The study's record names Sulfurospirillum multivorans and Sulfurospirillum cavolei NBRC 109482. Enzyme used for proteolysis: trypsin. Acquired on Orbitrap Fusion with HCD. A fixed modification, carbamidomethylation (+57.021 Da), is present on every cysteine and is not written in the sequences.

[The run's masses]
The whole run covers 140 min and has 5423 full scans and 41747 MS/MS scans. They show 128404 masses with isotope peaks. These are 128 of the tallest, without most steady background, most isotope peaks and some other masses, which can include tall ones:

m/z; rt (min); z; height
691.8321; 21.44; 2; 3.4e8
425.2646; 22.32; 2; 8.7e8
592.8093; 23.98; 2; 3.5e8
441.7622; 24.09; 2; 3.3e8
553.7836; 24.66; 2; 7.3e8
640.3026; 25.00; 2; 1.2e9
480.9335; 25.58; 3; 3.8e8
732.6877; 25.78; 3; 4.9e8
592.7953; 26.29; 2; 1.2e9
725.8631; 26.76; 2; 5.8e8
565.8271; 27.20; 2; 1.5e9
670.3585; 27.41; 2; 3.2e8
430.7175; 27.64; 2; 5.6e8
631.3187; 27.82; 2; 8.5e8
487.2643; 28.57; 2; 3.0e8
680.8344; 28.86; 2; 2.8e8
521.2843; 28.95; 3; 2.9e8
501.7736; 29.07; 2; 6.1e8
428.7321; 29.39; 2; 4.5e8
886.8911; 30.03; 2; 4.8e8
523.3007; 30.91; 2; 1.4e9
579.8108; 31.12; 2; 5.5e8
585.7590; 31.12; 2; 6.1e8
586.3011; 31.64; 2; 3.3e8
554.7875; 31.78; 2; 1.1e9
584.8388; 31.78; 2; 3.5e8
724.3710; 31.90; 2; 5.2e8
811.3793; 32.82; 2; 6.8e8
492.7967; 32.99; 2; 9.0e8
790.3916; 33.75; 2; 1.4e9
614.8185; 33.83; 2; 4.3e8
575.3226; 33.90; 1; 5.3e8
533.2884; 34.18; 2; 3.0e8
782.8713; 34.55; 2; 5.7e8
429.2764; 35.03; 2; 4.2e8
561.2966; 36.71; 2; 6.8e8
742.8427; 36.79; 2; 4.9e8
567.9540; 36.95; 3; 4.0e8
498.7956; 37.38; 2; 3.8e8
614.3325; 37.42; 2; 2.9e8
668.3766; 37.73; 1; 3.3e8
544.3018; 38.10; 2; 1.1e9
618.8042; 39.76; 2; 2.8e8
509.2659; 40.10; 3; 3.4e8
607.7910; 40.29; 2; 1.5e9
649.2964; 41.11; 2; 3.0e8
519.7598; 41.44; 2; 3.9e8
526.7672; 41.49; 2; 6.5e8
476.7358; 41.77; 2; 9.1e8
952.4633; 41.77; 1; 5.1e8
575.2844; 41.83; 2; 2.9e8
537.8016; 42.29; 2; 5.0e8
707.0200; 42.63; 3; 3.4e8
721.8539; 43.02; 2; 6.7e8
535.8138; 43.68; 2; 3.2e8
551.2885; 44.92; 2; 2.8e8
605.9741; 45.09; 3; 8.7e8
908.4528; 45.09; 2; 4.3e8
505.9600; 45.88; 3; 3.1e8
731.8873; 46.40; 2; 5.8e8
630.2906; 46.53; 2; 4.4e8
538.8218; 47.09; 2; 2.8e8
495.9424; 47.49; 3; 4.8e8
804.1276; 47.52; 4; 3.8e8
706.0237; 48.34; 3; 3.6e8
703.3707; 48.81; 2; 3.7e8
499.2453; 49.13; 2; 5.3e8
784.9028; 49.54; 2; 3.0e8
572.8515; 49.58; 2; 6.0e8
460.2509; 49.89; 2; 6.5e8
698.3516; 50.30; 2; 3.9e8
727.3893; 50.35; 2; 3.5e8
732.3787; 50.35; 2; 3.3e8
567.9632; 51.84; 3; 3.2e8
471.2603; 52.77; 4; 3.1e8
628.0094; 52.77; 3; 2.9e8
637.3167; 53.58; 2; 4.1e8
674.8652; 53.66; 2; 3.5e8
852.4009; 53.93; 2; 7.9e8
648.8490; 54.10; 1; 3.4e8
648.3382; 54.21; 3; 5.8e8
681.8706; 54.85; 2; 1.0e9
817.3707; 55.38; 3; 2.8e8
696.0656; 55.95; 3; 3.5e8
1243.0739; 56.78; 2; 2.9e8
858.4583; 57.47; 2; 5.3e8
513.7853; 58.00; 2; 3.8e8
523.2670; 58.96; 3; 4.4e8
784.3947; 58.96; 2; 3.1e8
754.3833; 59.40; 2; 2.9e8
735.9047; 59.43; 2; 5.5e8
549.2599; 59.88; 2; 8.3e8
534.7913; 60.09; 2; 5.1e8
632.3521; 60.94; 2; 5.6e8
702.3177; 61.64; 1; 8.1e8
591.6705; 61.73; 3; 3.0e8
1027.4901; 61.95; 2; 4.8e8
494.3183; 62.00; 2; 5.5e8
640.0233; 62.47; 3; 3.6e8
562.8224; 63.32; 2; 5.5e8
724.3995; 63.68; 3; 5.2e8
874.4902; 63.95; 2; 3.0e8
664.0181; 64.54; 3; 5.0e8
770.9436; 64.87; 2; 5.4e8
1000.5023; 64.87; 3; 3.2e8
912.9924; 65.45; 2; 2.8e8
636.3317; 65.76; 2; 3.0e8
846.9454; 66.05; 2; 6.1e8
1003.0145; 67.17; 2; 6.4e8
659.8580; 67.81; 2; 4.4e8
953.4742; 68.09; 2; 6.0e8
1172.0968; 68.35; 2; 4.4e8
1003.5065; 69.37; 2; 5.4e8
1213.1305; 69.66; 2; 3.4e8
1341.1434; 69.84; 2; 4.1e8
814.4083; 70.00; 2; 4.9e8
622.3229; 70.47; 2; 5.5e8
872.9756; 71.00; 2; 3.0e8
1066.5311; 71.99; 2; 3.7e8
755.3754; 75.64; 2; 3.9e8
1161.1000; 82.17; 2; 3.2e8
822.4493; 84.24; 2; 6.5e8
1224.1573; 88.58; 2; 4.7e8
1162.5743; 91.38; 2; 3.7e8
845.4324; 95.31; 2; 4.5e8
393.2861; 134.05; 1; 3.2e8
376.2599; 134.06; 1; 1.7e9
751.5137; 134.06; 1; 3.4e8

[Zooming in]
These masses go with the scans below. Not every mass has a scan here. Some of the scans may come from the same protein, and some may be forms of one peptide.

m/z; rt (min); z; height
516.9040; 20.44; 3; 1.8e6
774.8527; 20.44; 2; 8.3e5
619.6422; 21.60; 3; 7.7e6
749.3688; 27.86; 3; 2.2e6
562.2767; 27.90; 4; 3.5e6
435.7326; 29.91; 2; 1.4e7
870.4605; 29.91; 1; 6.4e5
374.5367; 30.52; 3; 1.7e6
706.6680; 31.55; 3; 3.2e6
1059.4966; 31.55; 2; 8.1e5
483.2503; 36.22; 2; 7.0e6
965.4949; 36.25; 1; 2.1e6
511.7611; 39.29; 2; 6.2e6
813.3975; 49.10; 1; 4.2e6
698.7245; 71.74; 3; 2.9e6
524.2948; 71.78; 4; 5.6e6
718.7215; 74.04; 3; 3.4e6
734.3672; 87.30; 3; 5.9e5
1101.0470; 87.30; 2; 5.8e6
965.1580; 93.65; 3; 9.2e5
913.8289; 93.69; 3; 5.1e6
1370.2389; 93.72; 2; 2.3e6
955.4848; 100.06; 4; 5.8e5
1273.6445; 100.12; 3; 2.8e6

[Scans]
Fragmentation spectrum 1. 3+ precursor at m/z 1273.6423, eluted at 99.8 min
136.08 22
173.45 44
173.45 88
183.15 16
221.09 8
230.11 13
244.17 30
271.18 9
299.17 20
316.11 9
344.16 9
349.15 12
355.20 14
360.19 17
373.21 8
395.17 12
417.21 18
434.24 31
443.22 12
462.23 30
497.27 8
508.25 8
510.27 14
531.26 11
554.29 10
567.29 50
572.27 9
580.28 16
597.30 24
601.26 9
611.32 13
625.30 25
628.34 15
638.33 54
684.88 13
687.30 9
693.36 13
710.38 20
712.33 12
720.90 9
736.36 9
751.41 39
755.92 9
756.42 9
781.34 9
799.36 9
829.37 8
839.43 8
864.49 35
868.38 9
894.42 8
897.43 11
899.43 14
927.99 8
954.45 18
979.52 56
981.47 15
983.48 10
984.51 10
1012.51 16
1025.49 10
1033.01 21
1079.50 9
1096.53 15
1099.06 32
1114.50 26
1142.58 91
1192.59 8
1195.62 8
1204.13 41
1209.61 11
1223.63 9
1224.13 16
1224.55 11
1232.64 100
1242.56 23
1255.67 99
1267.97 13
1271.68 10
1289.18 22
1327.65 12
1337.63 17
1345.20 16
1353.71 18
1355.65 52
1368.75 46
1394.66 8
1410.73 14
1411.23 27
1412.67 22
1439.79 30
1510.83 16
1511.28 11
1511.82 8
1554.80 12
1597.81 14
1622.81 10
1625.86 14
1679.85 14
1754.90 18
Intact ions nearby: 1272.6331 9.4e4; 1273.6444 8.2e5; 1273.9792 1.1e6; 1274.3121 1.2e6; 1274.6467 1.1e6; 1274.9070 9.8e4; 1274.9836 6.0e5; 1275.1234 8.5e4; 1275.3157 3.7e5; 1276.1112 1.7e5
Best candidate: YGLGAYSSSLDQIGPITQNVEDAAILYDIIAGHEPK
Certainty: high
Matched peaks:
- 1232.64: y23++
- 1255.67: y11
- 1142.58: y10
- 979.52: y9
- 638.33: y6
- 1355.65: b13
- 567.29: y5
- 1368.75: y12
- 1204.13: y22++
- 751.41: y7
- 864.49: y8
- 1099.06: y20++
- 434.24: a5
- 244.17: y2
- 462.23: b5
- 1439.79: y13
- 1411.23: y26++ 13C
- 1114.50: b11
- 625.30: b6
- 597.30: a6
- 1242.56: b12
- 136.08: Imm-Y
- 1412.67: b14
- 1289.18: y24++
- 299.17: int(QIG)
- 1754.90: y16
- 1337.63: b13-H2O
- 1510.83: y14
- 1224.13: y23-NH3++
- 628.34: y11++
- 981.47: b10-H2O
- 1597.81: y30++
- 1625.86: y15
- 355.20: y3-H2O
- 510.27: y4
- 1410.73: y26++
- 230.11: int(TQ)
- 1267.97: precursor-NH3+++
- 684.88: y12++
- 712.33: b7
- 1327.65: a13
- 395.17: int(AGHE)
- 443.22: int(TQNV)
- 1224.55: b12-H2O
- 984.51: y18++
- 1622.81: b16
- 554.29: int(PITQN)
- 316.11: int(EDA)
- 1223.63: y23-H2O++
- 344.16: int(TQN)
- 799.36: b8
- 868.38: b9-H2O
- 756.42: y14++ 13C
- 755.92: y14++
- 781.34: b8-H2O
- 373.21: y3
- 221.09: b2
- 1394.66: b14-H2O
- 1195.62: y22-NH3++

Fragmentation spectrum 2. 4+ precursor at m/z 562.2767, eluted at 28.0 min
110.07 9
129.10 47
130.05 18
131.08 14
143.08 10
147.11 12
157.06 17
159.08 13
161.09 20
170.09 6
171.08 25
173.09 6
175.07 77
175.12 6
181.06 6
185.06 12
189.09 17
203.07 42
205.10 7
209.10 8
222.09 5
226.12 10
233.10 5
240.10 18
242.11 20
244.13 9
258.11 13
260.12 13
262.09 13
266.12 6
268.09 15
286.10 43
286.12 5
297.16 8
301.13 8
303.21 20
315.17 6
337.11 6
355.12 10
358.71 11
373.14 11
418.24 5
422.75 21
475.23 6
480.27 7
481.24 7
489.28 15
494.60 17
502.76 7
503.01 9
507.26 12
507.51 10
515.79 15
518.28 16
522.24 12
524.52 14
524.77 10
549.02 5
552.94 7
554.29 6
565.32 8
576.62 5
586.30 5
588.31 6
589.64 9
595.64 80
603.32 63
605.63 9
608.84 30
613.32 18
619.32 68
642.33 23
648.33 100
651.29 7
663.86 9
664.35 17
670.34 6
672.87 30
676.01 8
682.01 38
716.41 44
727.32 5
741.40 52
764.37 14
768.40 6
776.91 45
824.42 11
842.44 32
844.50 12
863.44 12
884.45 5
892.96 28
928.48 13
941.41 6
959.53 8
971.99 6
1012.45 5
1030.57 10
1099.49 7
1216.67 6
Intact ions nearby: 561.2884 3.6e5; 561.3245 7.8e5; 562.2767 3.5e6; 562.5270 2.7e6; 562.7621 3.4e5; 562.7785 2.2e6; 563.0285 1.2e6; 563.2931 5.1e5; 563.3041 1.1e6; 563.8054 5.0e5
Best candidate: DSTSATMAHQSVADKLNADRK
Certainty: high
Matched peaks:
- 648.33: y18+++
- 595.64: y16+++
- 175.07: a2
- 619.32: y17+++
- 603.32: y5
- 741.40: y13++
- 129.10: y1-H2O
- 776.91: y14++
- 716.41: y6
- 286.10: b3-H2O
- 203.07: b2
- 682.01: y19+++
- 842.44: y15++
- 672.87: y12++
- 608.84: y11++
- 892.96: y16++
- 171.08: int(ST-H2O)
- 422.75: y7++
- 161.09: int(ST-CO)
- 303.21: y2
- 242.11: int(TSA-H2O)
- 664.35: y12-NH3++
- 189.09: int(ST)
- 494.60: y13+++
- 518.28: y14+++
- 515.79: y9++
- 489.28: y4
- 131.08: int(SA-CO)
- 159.08: int(SA)
- 260.12: int(TSA)
- 928.48: y17++
- 185.06: b2-H2O
- 147.11: y1
- 844.50: y7
- 358.71: y6++
- 373.14: b4-H2O
- 1030.57: y9
- 110.07: Imm-H
- 663.86: y12-H2O++
- 244.13: int(DK)
- 959.53: y8
- 209.10: int(AH)
- 297.16: int(QSV-H2O)
- 565.32: y10++
- 205.10: int(TM-CO)
- 480.27: y8++
- 1216.67: y11
- 266.12: int(HQ)
- 315.17: int(QSV)
- 971.99: y18++
- 173.09: int(AT)
- 768.40: y14-NH3++
- 586.30: y5-NH3
- 233.10: int(TM)
- 418.24: y3
- 884.45: y16-NH3++

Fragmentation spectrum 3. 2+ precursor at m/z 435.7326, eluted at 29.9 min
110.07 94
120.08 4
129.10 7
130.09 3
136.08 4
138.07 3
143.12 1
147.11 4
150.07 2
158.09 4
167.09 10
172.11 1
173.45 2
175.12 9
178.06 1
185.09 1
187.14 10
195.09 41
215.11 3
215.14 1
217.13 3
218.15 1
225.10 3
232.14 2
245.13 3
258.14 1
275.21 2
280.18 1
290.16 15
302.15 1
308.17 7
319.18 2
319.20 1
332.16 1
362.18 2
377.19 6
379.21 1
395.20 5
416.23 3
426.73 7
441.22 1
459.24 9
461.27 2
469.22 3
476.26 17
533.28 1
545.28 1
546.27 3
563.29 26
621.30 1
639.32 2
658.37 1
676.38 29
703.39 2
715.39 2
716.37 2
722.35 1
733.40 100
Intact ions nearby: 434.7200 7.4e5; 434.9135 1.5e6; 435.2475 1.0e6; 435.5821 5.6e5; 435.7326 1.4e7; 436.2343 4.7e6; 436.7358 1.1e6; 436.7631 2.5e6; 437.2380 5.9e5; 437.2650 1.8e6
Best candidate: HGLSPFGR
Certainty: high
Matched peaks:
- 733.40: y7
- 110.07: Imm-H
- 195.09: b2
- 676.38: y6
- 563.29: y5
- 476.26: y4
- 290.16: b3-H2O
- 167.09: a2
- 175.12: y1
- 459.24: y4-NH3
- 308.17: b3
- 426.73: precursor-H2O++
- 377.19: b4-H2O
- 395.20: b4
- 120.08: Imm-F
- 158.09: y1-NH3
- 245.13: int(PF)
- 546.27: y5-NH3
- 217.13: int(PF-CO)
- 215.11: y2-NH3
- 715.39: y7-H2O
- 716.37: y7-NH3
- 362.18: y3-NH3
- 639.32: b6
- 232.14: y2
- 280.18: a3
- 332.16: int(SPF)
- 258.14: int(GLS)
- 545.28: y5-H2O
- 185.09: int(SP)
- 658.37: y6-H2O
- 302.15: int(PFG)
- 379.21: y3

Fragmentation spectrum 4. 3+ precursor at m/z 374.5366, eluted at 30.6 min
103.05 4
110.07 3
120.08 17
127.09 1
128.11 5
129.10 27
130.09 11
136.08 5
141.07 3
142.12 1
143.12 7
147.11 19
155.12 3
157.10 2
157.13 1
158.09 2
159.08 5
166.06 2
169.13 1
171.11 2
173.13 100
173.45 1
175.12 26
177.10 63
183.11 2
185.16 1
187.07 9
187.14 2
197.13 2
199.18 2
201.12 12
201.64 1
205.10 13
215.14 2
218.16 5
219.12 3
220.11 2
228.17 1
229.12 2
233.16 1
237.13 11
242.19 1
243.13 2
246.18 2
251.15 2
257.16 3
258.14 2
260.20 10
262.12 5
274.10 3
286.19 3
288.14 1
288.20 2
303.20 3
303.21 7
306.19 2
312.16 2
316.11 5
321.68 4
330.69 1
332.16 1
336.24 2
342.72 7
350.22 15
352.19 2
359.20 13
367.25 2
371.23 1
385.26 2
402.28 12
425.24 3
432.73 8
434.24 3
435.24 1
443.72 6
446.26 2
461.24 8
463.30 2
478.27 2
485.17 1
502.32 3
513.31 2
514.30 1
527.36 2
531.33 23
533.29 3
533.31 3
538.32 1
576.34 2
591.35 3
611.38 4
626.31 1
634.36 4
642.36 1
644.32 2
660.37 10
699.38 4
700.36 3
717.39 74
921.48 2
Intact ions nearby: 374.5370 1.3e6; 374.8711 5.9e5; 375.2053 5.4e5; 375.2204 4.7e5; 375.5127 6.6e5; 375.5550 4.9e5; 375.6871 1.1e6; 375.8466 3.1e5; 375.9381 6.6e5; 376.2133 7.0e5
Best candidate: SLGFGEEVKR
Certainty: high
Matched peaks:
- 173.13: a2
- 717.39: y6
- 177.10: int(GF-CO)
- 175.12: y1
- 531.33: y4
- 120.08: Imm-F
- 205.10: int(GF)
- 359.20: y6++
- 201.12: b2
- 402.28: y3
- 660.37: y5
- 187.07: int(GE)
- 461.24: y8++
- 432.73: y7++
- 303.21: y2
- 143.12: int(LG-CO)
- 262.12: int(GFG)
- 159.08: int(GE-CO)
- 316.11: int(GEE)
- 699.38: y6-H2O
- 321.68: y5-H2O++
- 700.36: y6-NH3
- 286.19: y2-NH3
- 257.16: y4-H2O++
- 513.31: y4-H2O
- 258.14: b3
- 158.09: y1-NH3
- 171.11: int(LG)
- 229.12: int(EV)
- 921.48: y8
- 183.11: b2-H2O
- 385.26: y3-NH3
- 330.69: y5++
- 642.36: y5-H2O
- 228.17: int(VK)
- 201.64: y3++
- 514.30: y4-NH3
Further peaks fit a co-eluting peptide: VHLIQSGELK [z=3] - y1 147.11, b2 237.13, y2 260.20, b3 350.22, y4 446.26, b4 463.30, y5 533.29

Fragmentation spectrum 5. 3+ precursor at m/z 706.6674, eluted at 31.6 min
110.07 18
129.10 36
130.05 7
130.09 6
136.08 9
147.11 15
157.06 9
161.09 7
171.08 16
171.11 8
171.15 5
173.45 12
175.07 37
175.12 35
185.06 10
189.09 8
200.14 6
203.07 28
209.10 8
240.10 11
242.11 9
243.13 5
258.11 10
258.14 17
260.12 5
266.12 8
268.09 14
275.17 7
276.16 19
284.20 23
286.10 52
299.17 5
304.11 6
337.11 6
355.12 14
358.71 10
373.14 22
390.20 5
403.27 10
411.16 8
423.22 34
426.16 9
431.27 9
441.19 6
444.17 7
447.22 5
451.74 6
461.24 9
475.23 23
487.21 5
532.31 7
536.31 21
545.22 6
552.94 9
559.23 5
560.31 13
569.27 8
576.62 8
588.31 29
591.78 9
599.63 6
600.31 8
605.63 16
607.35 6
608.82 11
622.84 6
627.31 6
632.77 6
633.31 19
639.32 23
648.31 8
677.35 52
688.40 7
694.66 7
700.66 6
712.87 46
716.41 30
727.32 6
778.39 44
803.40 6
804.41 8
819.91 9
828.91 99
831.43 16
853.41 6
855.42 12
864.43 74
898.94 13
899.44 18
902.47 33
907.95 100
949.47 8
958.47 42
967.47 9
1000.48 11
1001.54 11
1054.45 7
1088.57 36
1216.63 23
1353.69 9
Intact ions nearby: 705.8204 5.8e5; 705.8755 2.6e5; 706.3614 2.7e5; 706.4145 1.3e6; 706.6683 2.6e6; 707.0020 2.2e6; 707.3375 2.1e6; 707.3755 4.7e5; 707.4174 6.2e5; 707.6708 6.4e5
Relative to scan 2, this peptide measures about 128.10 Da lighter. Recurring here: that scan's b2. Moved by the same mass, divided by the ion's charge: scan 2's y2 to 175.12 (y1 here), y5 to 475.23 (y4 here), y6 to 588.31 (y5 here), y7 to 716.41 (y6 here), y7++ to 358.71 (y6++ here).
Best candidate: DSTSATMAHQSVADKLNADR
Certainty: high
Matched peaks:
- 907.95: y17++
- 828.91: y15++
- 864.43: y16++
- 286.10: b3-H2O
- 677.35: y12++
- 712.87: y13++
- 778.39: y14++
- 958.47: y18++
- 175.07: a2
- 1088.57: y10
- 175.12: y1
- 902.47: y8
- 716.41: y6
- 588.31: y5
- 203.07: b2
- 639.32: y18+++
- 475.23: y4
- 1216.63: y11
- 373.14: b4-H2O
- 110.07: Imm-H
- 899.44: y17-NH3++
- 258.14: int(SVA)
- 605.63: y17+++
- 831.43: y7
- 171.08: int(ST-H2O)
- 898.94: y17-H2O++
- 855.42: y16-H2O++
- 1001.54: y9
- 608.82: y11++
- 185.06: b2-H2O
- 358.71: y6++
- 242.11: int(TSA-H2O)
- 819.91: y15-H2O++
- 1353.69: y12
- 171.11: int(VA)
- 600.31: y11-NH3++
- 949.47: y18-H2O++
- 209.10: int(AH)
- 189.09: int(ST)
- 266.12: int(HQ)
- 444.17: b5-H2O
- 161.09: int(ST-CO)
- 441.19: int(TMAH)
- 304.11: b3
- 700.66: precursor-H2O+++
- 451.74: y8++
- 545.22: b6-H2O
- 260.12: int(TSA)
- 559.23: b11++
- 299.17: int(LNA)

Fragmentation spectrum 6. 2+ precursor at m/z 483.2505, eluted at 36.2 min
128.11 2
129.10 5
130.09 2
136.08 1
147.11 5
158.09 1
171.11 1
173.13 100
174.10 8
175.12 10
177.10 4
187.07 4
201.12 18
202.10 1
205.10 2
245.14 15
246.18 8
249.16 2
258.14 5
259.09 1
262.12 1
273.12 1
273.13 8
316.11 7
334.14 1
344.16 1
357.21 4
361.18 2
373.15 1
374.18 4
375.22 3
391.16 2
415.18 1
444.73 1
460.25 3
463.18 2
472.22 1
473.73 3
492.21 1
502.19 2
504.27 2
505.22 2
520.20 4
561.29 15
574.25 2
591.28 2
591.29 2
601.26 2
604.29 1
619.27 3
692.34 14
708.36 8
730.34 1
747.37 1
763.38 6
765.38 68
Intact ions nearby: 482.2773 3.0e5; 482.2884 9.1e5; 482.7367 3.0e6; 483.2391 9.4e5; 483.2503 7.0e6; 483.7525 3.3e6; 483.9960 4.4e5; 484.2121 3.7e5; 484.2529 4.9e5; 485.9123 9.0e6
Relative to scan 4, this peptide measures about 156.10 Da lighter. Shared peaks include that scan's b2 and b3. Shifted by that mass: scan 4's y2 to 147.11 (y1 here), y3 to 246.18 (y2 here), y4 to 375.22 (y3 here), y5 to 504.27 (y4 here), y6 to 561.29 (y5 here).
Best candidate: SLGFGEEVK
Certainty: high
Matched peaks:
- 173.13: a2
- 765.38: y7
- 201.12: b2
- 561.29: y5
- 708.36: y6
- 246.18: y2
- 316.11: int(GEE)
- 258.14: b3
- 147.11: y1
- 129.10: y1-H2O
- 187.07: int(GE)
- 357.21: y3-H2O
- 177.10: int(GF-CO)
- 375.22: y3
- 130.09: y1-NH3
- 391.16: int(GFGE)
- 205.10: int(GF)
- 463.18: int(FGEE)
- 504.27: y4
- 591.28: b6
- 334.14: int(FGE)
- 262.12: int(GFG)
- 415.18: int(GEEV)
- 747.37: y7-H2O
- 259.09: int(EE)
- 171.11: int(LG)

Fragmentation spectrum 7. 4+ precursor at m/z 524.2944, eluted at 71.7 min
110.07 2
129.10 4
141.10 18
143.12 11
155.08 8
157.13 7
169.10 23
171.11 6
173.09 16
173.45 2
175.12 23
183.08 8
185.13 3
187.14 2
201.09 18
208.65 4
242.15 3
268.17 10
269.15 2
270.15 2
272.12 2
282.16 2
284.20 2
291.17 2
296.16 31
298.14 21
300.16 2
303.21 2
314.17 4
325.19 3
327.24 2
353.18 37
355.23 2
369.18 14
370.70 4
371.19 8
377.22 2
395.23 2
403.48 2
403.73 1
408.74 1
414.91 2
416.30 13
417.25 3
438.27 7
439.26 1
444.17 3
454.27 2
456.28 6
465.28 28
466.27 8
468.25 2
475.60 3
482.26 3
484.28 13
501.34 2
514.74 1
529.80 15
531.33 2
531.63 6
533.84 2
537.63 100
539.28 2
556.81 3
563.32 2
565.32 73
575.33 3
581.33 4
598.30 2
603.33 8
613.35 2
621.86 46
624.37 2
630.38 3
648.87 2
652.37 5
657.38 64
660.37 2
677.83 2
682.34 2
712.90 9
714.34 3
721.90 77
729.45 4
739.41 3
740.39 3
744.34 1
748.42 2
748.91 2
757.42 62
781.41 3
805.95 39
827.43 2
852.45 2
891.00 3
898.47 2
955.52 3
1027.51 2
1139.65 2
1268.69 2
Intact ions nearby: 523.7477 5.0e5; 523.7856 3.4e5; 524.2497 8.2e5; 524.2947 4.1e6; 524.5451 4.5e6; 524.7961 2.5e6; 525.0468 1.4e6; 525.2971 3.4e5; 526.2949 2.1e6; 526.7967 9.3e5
Best candidate: EALGLPAEAIAEIREDLKR
Certainty: high
Matched peaks:
- 537.63: y14+++
- 721.90: y12++
- 565.32: y9++
- 657.38: y11++
- 757.42: y13++
- 621.86: y10++
- 805.95: y14++
- 353.18: b4-H2O
- 296.16: b3-H2O
- 465.28: y7++
- 169.10: int(PA)
- 175.12: y1
- 298.14: int(PAE)
- 141.10: int(PA-CO)
- 201.09: b2
- 173.09: a2
- 529.80: y8++
- 369.18: int(PAEA)
- 484.28: b5
- 416.30: y3
- 143.12: int(LG-CO)
- 268.17: int(GLP)
- 712.90: y12-H2O++
- 183.08: b2-H2O
- 371.19: b4
- 466.27: b5-H2O
- 157.13: int(AL-CO)
- 456.28: a5
- 171.11: int(LG)
- 652.37: b7
- 314.17: b3
- 208.65: y3++
- 581.33: b6
- 185.13: int(AL)
- 575.33: y15+++
- 556.81: y9-NH3++
- 781.41: b8
- 891.00: y16++
- 242.15: int(ALG)
- 482.26: int(PAEAI)
- 748.91: y13-NH3++
- 852.45: b9
- 284.20: int(LGL)
- 414.91: y10+++
- 613.35: y10-NH3++
- 624.37: a7
- 377.22: y9+++
- 660.37: y5
- 648.87: y11-NH3++
- 748.42: y13-H2O++
- 303.21: y2
- 531.33: y4
- 272.12: int(AEA)
- 355.23: int(ALGL)
- 563.32: b6-H2O
- 408.74: y6++

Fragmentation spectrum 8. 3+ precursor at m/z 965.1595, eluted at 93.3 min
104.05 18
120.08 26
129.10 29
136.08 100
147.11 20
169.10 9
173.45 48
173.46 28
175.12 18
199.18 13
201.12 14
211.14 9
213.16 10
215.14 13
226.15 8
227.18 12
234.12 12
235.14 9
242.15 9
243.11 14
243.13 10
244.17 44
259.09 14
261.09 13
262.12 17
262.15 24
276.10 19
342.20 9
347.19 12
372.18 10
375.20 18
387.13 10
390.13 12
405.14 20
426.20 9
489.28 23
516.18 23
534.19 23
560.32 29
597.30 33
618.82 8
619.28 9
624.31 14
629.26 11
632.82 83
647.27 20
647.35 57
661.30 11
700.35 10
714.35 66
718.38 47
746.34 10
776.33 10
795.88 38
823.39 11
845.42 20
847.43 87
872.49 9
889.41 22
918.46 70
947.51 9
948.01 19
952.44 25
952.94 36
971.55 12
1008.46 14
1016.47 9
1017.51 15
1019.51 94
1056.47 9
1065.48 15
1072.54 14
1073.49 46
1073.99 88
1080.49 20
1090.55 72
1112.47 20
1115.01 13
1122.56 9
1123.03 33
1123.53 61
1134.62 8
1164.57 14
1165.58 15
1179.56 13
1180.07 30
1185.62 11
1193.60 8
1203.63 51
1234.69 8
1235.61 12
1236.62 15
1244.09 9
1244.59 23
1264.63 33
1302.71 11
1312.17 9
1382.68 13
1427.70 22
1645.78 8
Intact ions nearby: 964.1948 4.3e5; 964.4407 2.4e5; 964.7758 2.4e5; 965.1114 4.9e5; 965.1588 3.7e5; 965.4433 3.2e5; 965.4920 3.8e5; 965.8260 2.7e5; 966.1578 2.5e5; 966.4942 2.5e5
Best candidate: NFINNKYDIAAYYVIATAEASANLSR isolated at M+1
Certainty: high
Matched peaks:
- 136.08: Imm-Y
- 1019.51: y10
- 847.43: y8
- 632.82: b11++
- 1090.55: y11
- 918.46: y9
- 714.35: b12++
- 647.35: y6
- 1203.63: y12
- 718.38: y7
- 795.88: b13++
- 1264.63: b11
- 597.30: b10++
- 560.32: y5
- 120.08: Imm-F
- 262.15: y2
- 489.28: y4
- 1427.70: b12
- 845.42: b14++
- 175.12: y1
- 375.20: b3
- 262.12: b2
- 201.12: int(LS)
- 1072.54: y11-H2O
- 624.31: b11-NH3++
- 234.12: a2
- 1302.71: y13
- 1185.62: y12-H2O
- 213.16: int(VI)
- 426.20: int(YYV)
- 1122.56: b9
- 1193.60: b10

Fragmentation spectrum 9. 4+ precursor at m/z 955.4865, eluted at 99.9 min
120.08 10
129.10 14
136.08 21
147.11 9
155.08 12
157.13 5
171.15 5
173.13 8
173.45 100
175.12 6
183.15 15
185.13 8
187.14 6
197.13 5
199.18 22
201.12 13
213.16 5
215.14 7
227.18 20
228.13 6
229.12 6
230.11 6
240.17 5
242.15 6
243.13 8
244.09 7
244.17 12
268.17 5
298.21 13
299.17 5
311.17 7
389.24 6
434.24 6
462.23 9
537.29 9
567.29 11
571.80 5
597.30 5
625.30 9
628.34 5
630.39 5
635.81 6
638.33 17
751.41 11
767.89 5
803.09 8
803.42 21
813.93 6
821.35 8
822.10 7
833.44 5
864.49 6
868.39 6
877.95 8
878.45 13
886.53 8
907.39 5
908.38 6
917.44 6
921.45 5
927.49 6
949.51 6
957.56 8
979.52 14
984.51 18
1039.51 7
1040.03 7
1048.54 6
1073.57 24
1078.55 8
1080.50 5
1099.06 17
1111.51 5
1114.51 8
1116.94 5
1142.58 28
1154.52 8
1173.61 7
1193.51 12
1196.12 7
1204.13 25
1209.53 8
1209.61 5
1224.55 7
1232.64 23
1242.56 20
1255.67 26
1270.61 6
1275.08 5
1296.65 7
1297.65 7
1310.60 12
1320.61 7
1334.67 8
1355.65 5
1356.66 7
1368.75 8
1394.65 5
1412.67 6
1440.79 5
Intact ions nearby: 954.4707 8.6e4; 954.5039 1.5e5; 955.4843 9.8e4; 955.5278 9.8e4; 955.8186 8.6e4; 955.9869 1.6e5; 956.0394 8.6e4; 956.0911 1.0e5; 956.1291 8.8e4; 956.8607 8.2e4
The same neutral mass as scan 1, at another charge and at about the same time. The peaks in common include that scan's y10, y11, y11++, y12, y18++, y20++, y22++ and y23++.
Best candidate: YGLGAYSSSLDQIGPITQNVEDAAILYDIIAGHEPK
Certainty: high
Matched peaks:
- 1142.58: y10
- 1255.67: y11
- 1204.13: y22++
- 1232.64: y23++
- 136.08: Imm-Y
- 803.42: y22+++ 13C
- 1242.56: b12
- 984.51: y18++
- 638.33: y6
- 1099.06: y20++
- 979.52: y9
- 129.10: y1-H2O
- 298.21: int(AIL)
- 878.45: y16++ 13C
- 244.17: y2
- 751.41: y7
- 567.29: y5
- 625.30: b6
- 147.11: y1
- 462.23: b5
- 803.09: y22+++
- 877.95: y16++
- 1114.51: b11
- 1368.75: y12
- 1224.55: b12-H2O
- 822.10: y23+++
- 1356.66: b13 13C
- 1040.03: y19-NH3++
- 1412.67: b14
- 228.13: int(GLG)
- 927.49: y17++
- 864.49: y8
- 1048.54: y19++
- 434.24: a5
- 868.39: b9-H2O
- 242.15: int(LGA)
- 1394.65: b14-H2O
- 299.17: int(QIG)
- 597.30: a6
- 268.17: int(IGP)
- 1355.65: b13
- 571.80: y10++
- 628.34: y11++

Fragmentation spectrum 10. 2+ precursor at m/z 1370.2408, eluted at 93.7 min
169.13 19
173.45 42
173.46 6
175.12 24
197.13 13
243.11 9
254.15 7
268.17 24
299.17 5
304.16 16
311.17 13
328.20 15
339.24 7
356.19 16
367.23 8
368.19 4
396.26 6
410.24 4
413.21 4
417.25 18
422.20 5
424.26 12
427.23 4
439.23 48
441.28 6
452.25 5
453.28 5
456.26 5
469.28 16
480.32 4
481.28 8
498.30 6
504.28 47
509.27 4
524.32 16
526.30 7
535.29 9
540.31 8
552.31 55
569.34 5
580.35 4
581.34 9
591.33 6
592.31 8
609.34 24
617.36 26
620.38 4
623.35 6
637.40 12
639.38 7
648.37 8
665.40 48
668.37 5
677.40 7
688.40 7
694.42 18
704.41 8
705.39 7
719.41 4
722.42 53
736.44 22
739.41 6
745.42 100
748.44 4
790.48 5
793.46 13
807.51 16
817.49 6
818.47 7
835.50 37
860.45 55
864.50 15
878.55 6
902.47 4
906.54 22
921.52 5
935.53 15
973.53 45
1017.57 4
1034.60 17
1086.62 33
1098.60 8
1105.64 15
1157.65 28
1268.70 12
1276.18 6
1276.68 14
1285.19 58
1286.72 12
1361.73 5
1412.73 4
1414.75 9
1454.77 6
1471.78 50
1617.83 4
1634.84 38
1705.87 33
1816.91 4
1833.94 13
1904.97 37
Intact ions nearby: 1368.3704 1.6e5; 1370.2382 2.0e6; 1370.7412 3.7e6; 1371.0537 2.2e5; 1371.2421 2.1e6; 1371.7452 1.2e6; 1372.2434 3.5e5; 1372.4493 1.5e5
Best candidate: GLPVGGQLIAQAYGEQALLDGALSLER
Certainty: high
Matched peaks:
- 745.42: y7
- 1285.19: y25++
- 552.31: int(PVGGQL)
- 860.45: y8
- 722.42: b8
- 1471.78: y14
- 439.23: int(PVGGQ)
- 504.28: y4
- 973.53: y9
- 1634.84: y15
- 835.50: b9
- 1904.97: y18
- 1086.62: y10
- 1705.87: y16
- 1157.65: y11
- 617.36: y5
- 175.12: y1
- 609.34: b7
- 268.17: b3
- 906.54: b10
- 169.13: int(PV-CO)
- 417.25: y3
- 694.42: a8
- 1034.60: b11
- 356.19: int(GGQL)
- 807.51: a9
- 304.16: y2
- 1105.64: b12
- 1276.68: y25-NH3++
- 1833.94: y17
- 311.17: int(PVGG)
- 197.13: int(PV)
- 424.26: b5
- 1268.70: b13
- 1414.75: y13
- 581.34: a7
- 243.11: int(GGQ)
- 704.41: b8-H2O
- 481.28: b6
- 592.31: b7-NH3
- 367.23: b4
- 254.15: int(PVG)
- 688.40: y6
- 339.24: a4
- 818.47: b9-NH3
- 705.39: b8-NH3
- 396.26: a5
- 817.49: b9-H2O
- 878.55: a10
- 1276.18: y25-H2O++
- 1454.77: b15
- 591.33: b7-H2O
- 1361.73: precursor-NH3++
- 299.17: int(GQL)
- 453.28: a6
- 1017.57: b11-NH3
- 1816.91: y17-NH3

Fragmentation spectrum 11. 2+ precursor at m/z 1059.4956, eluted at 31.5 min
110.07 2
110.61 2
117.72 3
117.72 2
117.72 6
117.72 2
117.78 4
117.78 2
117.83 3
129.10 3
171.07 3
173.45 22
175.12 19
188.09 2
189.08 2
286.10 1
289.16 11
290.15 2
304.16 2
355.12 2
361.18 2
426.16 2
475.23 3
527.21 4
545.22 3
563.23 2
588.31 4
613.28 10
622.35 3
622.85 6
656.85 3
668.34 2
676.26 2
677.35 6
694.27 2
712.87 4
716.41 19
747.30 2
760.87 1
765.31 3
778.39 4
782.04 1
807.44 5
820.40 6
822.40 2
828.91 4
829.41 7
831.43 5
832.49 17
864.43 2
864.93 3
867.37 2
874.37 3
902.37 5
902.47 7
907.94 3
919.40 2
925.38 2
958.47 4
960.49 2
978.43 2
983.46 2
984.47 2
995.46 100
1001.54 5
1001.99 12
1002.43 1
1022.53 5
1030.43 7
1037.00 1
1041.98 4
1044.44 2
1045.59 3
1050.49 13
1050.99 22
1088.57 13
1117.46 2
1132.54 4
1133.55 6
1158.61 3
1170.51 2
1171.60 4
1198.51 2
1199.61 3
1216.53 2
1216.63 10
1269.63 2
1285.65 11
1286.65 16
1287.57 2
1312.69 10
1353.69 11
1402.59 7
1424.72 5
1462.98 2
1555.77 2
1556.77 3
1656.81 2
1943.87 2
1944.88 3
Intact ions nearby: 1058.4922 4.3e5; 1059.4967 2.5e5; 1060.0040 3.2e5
Same neutral mass as scan 5, at another charge and at about the same time. Recurring here: that scan's y12, y12++, y13++, y14++, y15++, y16++, y17++ and y18++.
Best candidate: DSTSATMAHQSVADKLNADR
Certainty: high
Matched peaks:
- 1050.99: precursor-NH3++
- 716.41: y6
- 175.12: y1
- 1088.57: y10
- 1050.49: precursor-H2O++
- 1001.99: y19++
- 1353.69: y12
- 1216.63: y11
- 829.41: y15++ 13C
- 1402.59: b14
- 1030.43: b10
- 902.47: y8
- 677.35: y12++
- 820.40: y15-NH3++
- 831.43: y7
- 1424.72: y13
- 902.37: b9
- 1001.54: y9
- 828.91: y15++
- 778.39: y14++
- 712.87: y13++
- 588.31: y5
- 958.47: y18++
- 545.22: b6-H2O
- 864.93: y16++ 13C
- 907.94: y17++
- 1199.61: y11-NH3
- 765.31: b8
- 475.23: y4
- 1944.88: b19 13C
- 1556.77: y14 13C
- 874.37: a9
- 676.26: b7-H2O
- 864.43: y16++
- 747.30: b8-H2O
- 1198.51: b12-H2O
- 1943.87: b19
- 1216.53: b12
- 1117.46: b11
- 1656.81: y15
- 110.07: Imm-H
- 563.23: b6
- 290.15: y2
- 361.18: y3
- 694.27: b7
- 668.34: y12-H2O++
- 1555.77: y14
- 1287.57: b13
- 286.10: b3-H2O
- 1002.43: a10

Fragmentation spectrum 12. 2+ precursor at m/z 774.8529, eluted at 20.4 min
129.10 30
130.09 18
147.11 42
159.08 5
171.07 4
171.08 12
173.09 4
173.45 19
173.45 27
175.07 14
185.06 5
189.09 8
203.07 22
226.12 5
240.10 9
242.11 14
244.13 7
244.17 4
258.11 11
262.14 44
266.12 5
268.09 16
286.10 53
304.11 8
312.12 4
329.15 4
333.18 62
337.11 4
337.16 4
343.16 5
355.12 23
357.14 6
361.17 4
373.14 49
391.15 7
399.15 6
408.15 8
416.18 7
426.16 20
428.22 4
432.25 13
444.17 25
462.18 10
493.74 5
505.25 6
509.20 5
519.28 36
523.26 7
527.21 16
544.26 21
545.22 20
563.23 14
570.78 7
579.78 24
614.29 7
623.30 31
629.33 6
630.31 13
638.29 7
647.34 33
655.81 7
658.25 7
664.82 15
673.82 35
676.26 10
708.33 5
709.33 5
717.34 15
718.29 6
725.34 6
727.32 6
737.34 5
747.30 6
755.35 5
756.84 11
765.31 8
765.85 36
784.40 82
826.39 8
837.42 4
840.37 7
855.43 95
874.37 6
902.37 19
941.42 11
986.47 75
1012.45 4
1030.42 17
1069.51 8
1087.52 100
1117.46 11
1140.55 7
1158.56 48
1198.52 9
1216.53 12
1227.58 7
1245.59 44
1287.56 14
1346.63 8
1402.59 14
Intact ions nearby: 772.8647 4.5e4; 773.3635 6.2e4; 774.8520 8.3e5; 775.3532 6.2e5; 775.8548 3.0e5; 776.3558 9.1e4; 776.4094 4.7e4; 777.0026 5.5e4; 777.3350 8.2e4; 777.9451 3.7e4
Compared with scan 11, this peptide measures about 569.29 Da lighter. Shared peaks include scan 11's b6, b8, b9, b10, b11, b12, b13 and b14. Shifted by that mass: that scan's y7 to 262.14 (y2 here), y8 to 333.18 (y3 here), y9 to 432.25 (y4 here), y10 to 519.28 (y5 here), y11 to 647.34 (y6 here).
Best candidate: DSTSATMAHQSVADK
Certainty: high
Matched peaks:
- 1087.52: y10
- 855.43: y8
- 784.40: y7
- 986.47: y9
- 333.18: y3
- 286.10: b3-H2O
- 373.14: b4-H2O
- 1158.56: y11
- 262.14: y2
- 1245.59: y12
- 147.11: y1
- 519.28: y5
- 765.85: precursor-H2O++
- 673.82: y13++
- 647.34: y6
- 623.30: y12++
- 129.10: y1-H2O
- 444.17: b5-H2O
- 579.78: y11++
- 203.07: b2
- 544.26: y10++
- 545.22: b6-H2O
- 902.37: b9
- 130.09: y1-NH3
- 1030.42: b10
- 717.34: y14++
- 664.82: y13-H2O++
- 1402.59: b14
- 175.07: a2
- 563.23: b6
- 1287.56: b13
- 432.25: y4
- 630.31: y6-NH3
- 171.08: int(ST-H2O)
- 1216.53: b12
- 1117.46: b11
- 676.26: b7-H2O
- 462.18: b5
- 1198.52: b12-H2O
- 189.09: int(ST)
- 1346.63: y13
- 1069.51: y10-H2O
- 304.11: b3
- 765.31: b8
- 391.15: b4
- 614.29: y12-H2O++
- 244.13: y2-H2O
- 1227.58: y12-H2O
- 570.78: y11-H2O++
- 1140.55: y11-H2O
- 747.30: b8-H2O
- 874.37: a9
- 629.33: y6-H2O
- 185.06: b2-H2O
- 159.08: int(SA)
- 266.12: int(HQ)
- 708.33: y14-H2O++
- 493.74: y9++
- 337.16: int(AHQ)
- 428.22: y8++
- 361.17: int(TSAT)
- 837.42: y8-H2O
- 173.09: int(AT)

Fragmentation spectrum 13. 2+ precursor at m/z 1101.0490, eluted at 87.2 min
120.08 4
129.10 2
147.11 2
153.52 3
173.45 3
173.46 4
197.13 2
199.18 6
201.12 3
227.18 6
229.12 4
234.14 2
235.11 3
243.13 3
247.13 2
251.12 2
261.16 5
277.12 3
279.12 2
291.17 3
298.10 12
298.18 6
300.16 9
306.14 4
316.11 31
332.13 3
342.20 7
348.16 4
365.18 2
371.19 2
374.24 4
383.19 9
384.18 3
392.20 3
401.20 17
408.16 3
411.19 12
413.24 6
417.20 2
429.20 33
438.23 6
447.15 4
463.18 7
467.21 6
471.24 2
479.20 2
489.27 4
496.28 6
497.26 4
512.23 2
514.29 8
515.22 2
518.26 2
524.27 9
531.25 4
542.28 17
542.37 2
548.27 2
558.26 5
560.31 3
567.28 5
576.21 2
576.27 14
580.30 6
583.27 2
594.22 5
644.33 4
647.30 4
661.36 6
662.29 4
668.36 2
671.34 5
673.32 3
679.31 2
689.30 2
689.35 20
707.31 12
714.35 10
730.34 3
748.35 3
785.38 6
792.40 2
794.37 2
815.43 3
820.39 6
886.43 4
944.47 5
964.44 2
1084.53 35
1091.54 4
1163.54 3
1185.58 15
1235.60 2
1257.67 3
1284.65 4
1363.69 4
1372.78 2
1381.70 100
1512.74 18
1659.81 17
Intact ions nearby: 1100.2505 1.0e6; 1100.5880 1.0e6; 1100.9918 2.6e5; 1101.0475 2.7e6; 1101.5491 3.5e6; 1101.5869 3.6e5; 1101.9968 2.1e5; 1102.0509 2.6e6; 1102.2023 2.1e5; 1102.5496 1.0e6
Best candidate: EADLIFMPVTPTTAFEFGSK
Certainty: high
Matched peaks:
- 1381.70: y13
- 1084.53: y10
- 429.20: b4
- 316.11: b3
- 689.35: b6
- 1512.74: y14
- 401.20: a4
- 542.28: b5
- 1659.81: y15
- 1185.58: y11
- 298.10: b3-H2O
- 411.19: b4-H2O
- 714.35: y6
- 524.27: b5-H2O
- 300.16: int(ADL)
- 514.29: a5
- 342.20: int(DLI)
- 820.39: b7
- 661.36: a6
- 438.23: y4
- 785.38: y7
- 413.24: int(ADLI)
- 496.28: int(PVTPT)
- 199.18: int(LI-CO)
- 298.18: int(PVT)
- 227.18: int(LI)
- 567.28: y5
- 261.16: int(IF)
- 671.34: b6-H2O
- 1363.69: y13-H2O
- 886.43: y8
- 120.08: Imm-F
- 374.24: int(LIF)
- 1284.65: y12
- 229.12: int(DL)
- 647.30: int(PTTAFE)
- 489.27: int(DLIF)
- 348.16: int(AFE)
- 277.12: int(FE)
- 291.17: y3
- 201.12: int(VT)
- 392.20: int(IFM)
- 371.19: int(PTTA)
- 234.14: y2
- 792.40: a7
- 279.12: int(FM)
- 147.11: y1
- 129.10: y1-H2O
- 197.13: int(PV)
- 518.26: int(PTTAF)
- 251.12: int(FM-CO)

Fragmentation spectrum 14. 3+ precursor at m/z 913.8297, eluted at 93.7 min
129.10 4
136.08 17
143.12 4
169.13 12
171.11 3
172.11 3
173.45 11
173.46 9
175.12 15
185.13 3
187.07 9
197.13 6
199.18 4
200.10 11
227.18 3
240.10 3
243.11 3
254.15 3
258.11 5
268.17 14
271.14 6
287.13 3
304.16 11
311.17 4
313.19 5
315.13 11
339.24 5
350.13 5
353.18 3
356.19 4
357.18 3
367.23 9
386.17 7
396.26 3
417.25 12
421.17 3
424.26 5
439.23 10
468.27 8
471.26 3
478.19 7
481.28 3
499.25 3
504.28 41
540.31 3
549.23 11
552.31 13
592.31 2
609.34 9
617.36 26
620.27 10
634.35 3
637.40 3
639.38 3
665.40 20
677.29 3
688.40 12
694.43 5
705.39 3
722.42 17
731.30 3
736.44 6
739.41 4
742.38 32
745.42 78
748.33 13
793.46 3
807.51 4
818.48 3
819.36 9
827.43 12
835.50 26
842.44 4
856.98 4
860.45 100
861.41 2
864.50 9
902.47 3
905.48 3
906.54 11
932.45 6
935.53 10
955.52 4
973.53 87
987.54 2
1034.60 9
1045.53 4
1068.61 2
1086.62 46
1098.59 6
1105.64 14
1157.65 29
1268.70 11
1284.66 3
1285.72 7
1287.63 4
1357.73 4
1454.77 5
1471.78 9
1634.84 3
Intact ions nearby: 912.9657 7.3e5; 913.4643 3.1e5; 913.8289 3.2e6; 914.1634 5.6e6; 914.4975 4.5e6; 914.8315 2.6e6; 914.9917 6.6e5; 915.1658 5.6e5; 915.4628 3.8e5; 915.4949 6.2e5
The same neutral mass as scan 10, in a different charge state and at about the same time. The peaks in common include scan 10's y6, y7, y8, y9, y10, y11, y14 and y15.
Best candidate: GLPVGGQLIAQAYGEQALLDGALSLER
Certainty: high
Matched peaks:
- 860.45: y8
- 973.53: y9
- 745.42: y7
- 1086.62: y10
- 504.28: y4
- 1157.65: y11
- 835.50: b9
- 617.36: y5
- 136.08: Imm-Y
- 722.42: b8
- 175.12: y1
- 1105.64: b12
- 268.17: b3
- 552.31: int(PVGGQL)
- 417.25: y3
- 169.13: int(PV-CO)
- 688.40: y6
- 315.13: int(GEQ)
- 906.54: b10
- 304.16: y2
- 1268.70: b13
- 200.10: int(AQ)
- 439.23: int(PVGGQ)
- 367.23: b4
- 187.07: int(GE)
- 1034.60: b11
- 609.34: b7
- 1471.78: y14
- 478.19: int(YGEQ)
- 386.17: int(GEQA)
- 1285.72: y12
- 197.13: int(PV)
- 271.14: int(AQA)
- 350.13: int(YGE)
- 1454.77: b15
- 424.26: b5
- 339.24: a4
- 258.11: int(EQ)
- 694.43: a8
- 313.19: int(IAQ)
- 807.51: a9
- 143.12: a2
- 311.17: int(PVGG)
- 199.18: int(LI-CO)
- 842.44: y8-H2O
- 356.19: int(GGQL)
- 955.52: y9-H2O
- 705.39: b8-NH3
- 357.18: int(LDGA)
- 185.13: int(IA)
- 396.26: a5
- 481.28: b6
- 254.15: int(PVG)
- 1634.84: y15
- 240.10: int(EQ-H2O)
- 171.11: b2
- 243.11: int(GGQ)
- 818.48: b9-NH3
- 227.18: int(LI)
- 172.11: int(AQ-CO)
- 634.35: y12-H2O++
- 287.13: y2-NH3
- 421.17: int(AYGE)
- 592.31: b7-NH3
- 1068.61: y10-H2O

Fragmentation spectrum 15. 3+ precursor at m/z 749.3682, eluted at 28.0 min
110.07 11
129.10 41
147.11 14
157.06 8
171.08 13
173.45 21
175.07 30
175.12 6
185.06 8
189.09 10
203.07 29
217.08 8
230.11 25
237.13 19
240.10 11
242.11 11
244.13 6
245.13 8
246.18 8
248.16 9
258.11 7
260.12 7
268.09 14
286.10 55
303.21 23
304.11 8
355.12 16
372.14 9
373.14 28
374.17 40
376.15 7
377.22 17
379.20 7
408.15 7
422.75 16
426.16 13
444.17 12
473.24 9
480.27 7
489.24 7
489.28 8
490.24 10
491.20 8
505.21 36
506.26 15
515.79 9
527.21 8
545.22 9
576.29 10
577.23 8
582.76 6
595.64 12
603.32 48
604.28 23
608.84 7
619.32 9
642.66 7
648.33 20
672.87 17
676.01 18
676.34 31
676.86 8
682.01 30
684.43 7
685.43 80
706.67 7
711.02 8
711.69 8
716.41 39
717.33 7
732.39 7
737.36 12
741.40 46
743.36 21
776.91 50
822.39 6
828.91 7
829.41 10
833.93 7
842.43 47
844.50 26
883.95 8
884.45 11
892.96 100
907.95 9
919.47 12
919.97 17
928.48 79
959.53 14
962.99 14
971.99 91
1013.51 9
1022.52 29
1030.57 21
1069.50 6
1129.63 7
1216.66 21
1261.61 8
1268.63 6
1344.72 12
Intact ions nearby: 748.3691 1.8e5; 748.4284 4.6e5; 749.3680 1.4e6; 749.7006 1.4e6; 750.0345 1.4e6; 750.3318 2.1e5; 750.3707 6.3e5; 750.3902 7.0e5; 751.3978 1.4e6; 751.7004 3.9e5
Same neutral mass as scan 2, in a different charge state and at about the same time. Recurring here: that scan's y13++, y14++, y15++, y16++, y17++, y18++, y18+++ and y19+++.
Best candidate: DSTSATMAHQSVADKLNADRK
Certainty: high
Matched peaks:
- 892.96: y16++
- 971.99: y18++
- 928.48: y17++
- 286.10: b3-H2O
- 776.91: y14++
- 603.32: y5
- 842.43: y15++
- 741.40: y13++
- 129.10: y1-H2O
- 716.41: y6
- 682.01: y19+++
- 175.07: a2
- 1022.52: y19++
- 203.07: b2
- 373.14: b4-H2O
- 844.50: y7
- 303.21: y2
- 1030.57: y9
- 1216.66: y11
- 743.36: precursor-H2O+++
- 648.33: y18+++
- 919.97: y17-NH3++
- 672.87: y12++
- 422.75: y7++
- 962.99: y18-H2O++
- 147.11: y1
- 959.53: y8
- 171.08: int(ST-H2O)
- 1344.72: y12
- 444.17: b5-H2O
- 919.47: y17-H2O++
- 884.45: y16-NH3++
- 110.07: Imm-H
- 242.11: int(TSA-H2O)
- 189.09: int(ST)
- 1013.51: y19-H2O++
- 545.22: b6-H2O
- 515.79: y9++
- 304.11: b3
- 711.02: y20+++
- 185.06: b2-H2O
- 883.95: y16-H2O++
- 489.28: y4
- 732.39: y13-H2O++
- 608.84: y11++
- 1129.63: y10
- 260.12: int(TSA)
- 833.93: y15-NH3++
- 480.27: y8++
- 244.13: int(DK)
- 822.39: b16++

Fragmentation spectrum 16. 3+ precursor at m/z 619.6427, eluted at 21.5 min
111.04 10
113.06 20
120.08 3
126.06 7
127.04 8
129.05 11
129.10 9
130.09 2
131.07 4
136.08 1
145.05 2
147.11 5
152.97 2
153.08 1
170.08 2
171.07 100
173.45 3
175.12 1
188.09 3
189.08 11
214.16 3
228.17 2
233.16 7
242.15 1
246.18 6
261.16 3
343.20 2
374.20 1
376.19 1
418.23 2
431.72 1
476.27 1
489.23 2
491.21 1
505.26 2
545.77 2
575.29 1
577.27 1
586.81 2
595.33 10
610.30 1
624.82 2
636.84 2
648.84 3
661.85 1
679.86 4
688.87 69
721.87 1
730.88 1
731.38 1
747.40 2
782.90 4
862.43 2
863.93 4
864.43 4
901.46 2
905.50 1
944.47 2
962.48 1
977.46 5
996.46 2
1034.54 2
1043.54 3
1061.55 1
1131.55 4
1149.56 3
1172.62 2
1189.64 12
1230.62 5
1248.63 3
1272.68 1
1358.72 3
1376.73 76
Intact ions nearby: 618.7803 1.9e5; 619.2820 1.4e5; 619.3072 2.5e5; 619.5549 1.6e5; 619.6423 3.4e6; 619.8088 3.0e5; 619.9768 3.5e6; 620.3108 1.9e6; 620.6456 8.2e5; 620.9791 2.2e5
Best candidate: EMFIQSRSLGFGEEVK
Certainty: low
Matched peaks:
- 129.10: y1-H2O
- 246.18: y2
- 147.11: y1
- 864.43: y15++
- 1131.55: b10-H2O
- 1149.56: b10
- 120.08: Imm-F
- 130.09: y1-NH3
- 228.17: y2-H2O
- 575.29: b10++

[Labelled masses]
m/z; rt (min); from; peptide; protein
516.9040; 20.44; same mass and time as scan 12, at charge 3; DSTSATMAHQSVADK; gatA
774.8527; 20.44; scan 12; DSTSATMAHQSVADK; gatA
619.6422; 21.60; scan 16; EMFIQSRSLGFGEEVK (only a guess); gatA, if the peptide is right
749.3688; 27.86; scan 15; DSTSATMAHQSVADKLNADRK; gatA
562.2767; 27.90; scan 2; DSTSATMAHQSVADKLNADRK; gatA
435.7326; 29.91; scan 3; HGLSPFGR; gatA
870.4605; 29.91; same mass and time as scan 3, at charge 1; HGLSPFGR; gatA
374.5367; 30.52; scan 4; SLGFGEEVKR; gatA
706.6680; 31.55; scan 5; DSTSATMAHQSVADKLNADR; gatA
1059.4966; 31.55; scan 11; DSTSATMAHQSVADKLNADR; gatA
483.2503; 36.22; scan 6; SLGFGEEVK; gatA
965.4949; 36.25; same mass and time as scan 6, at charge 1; SLGFGEEVK; gatA
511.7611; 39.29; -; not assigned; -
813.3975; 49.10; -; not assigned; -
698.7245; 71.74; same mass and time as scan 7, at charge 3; EALGLPAEAIAEIREDLKR; gatA
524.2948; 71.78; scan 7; EALGLPAEAIAEIREDLKR; gatA
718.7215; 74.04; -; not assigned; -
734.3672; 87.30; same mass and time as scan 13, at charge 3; EADLIFMPVTPTTAFEFGSK; gatA
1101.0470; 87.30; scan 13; EADLIFMPVTPTTAFEFGSK; gatA
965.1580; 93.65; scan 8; NFINNKYDIAAYYVIATAEASANLSR isolated at M+1; gatA
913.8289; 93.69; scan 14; GLPVGGQLIAQAYGEQALLDGALSLER; gatA
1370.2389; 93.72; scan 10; GLPVGGQLIAQAYGEQALLDGALSLER; gatA
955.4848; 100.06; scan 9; YGLGAYSSSLDQIGPITQNVEDAAILYDIIAGHEPK; gatA
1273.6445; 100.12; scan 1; YGLGAYSSSLDQIGPITQNVEDAAILYDIIAGHEPK; gatA

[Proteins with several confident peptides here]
- Scans 1, 2, 3, 4, 5, 6, 7, 8, 9, 10, 11, 12, 13, 14 and 15: 11 peptides of Glutamyl-tRNA(Gln) amidotransferase subunit A (gatA, A0AA86AK34). These scans cover residues 6-24, 91-98, 178-234, 273-298, 322-331, 369-388 and 422-448 of its 452 residues. Scan 16 may belong here too.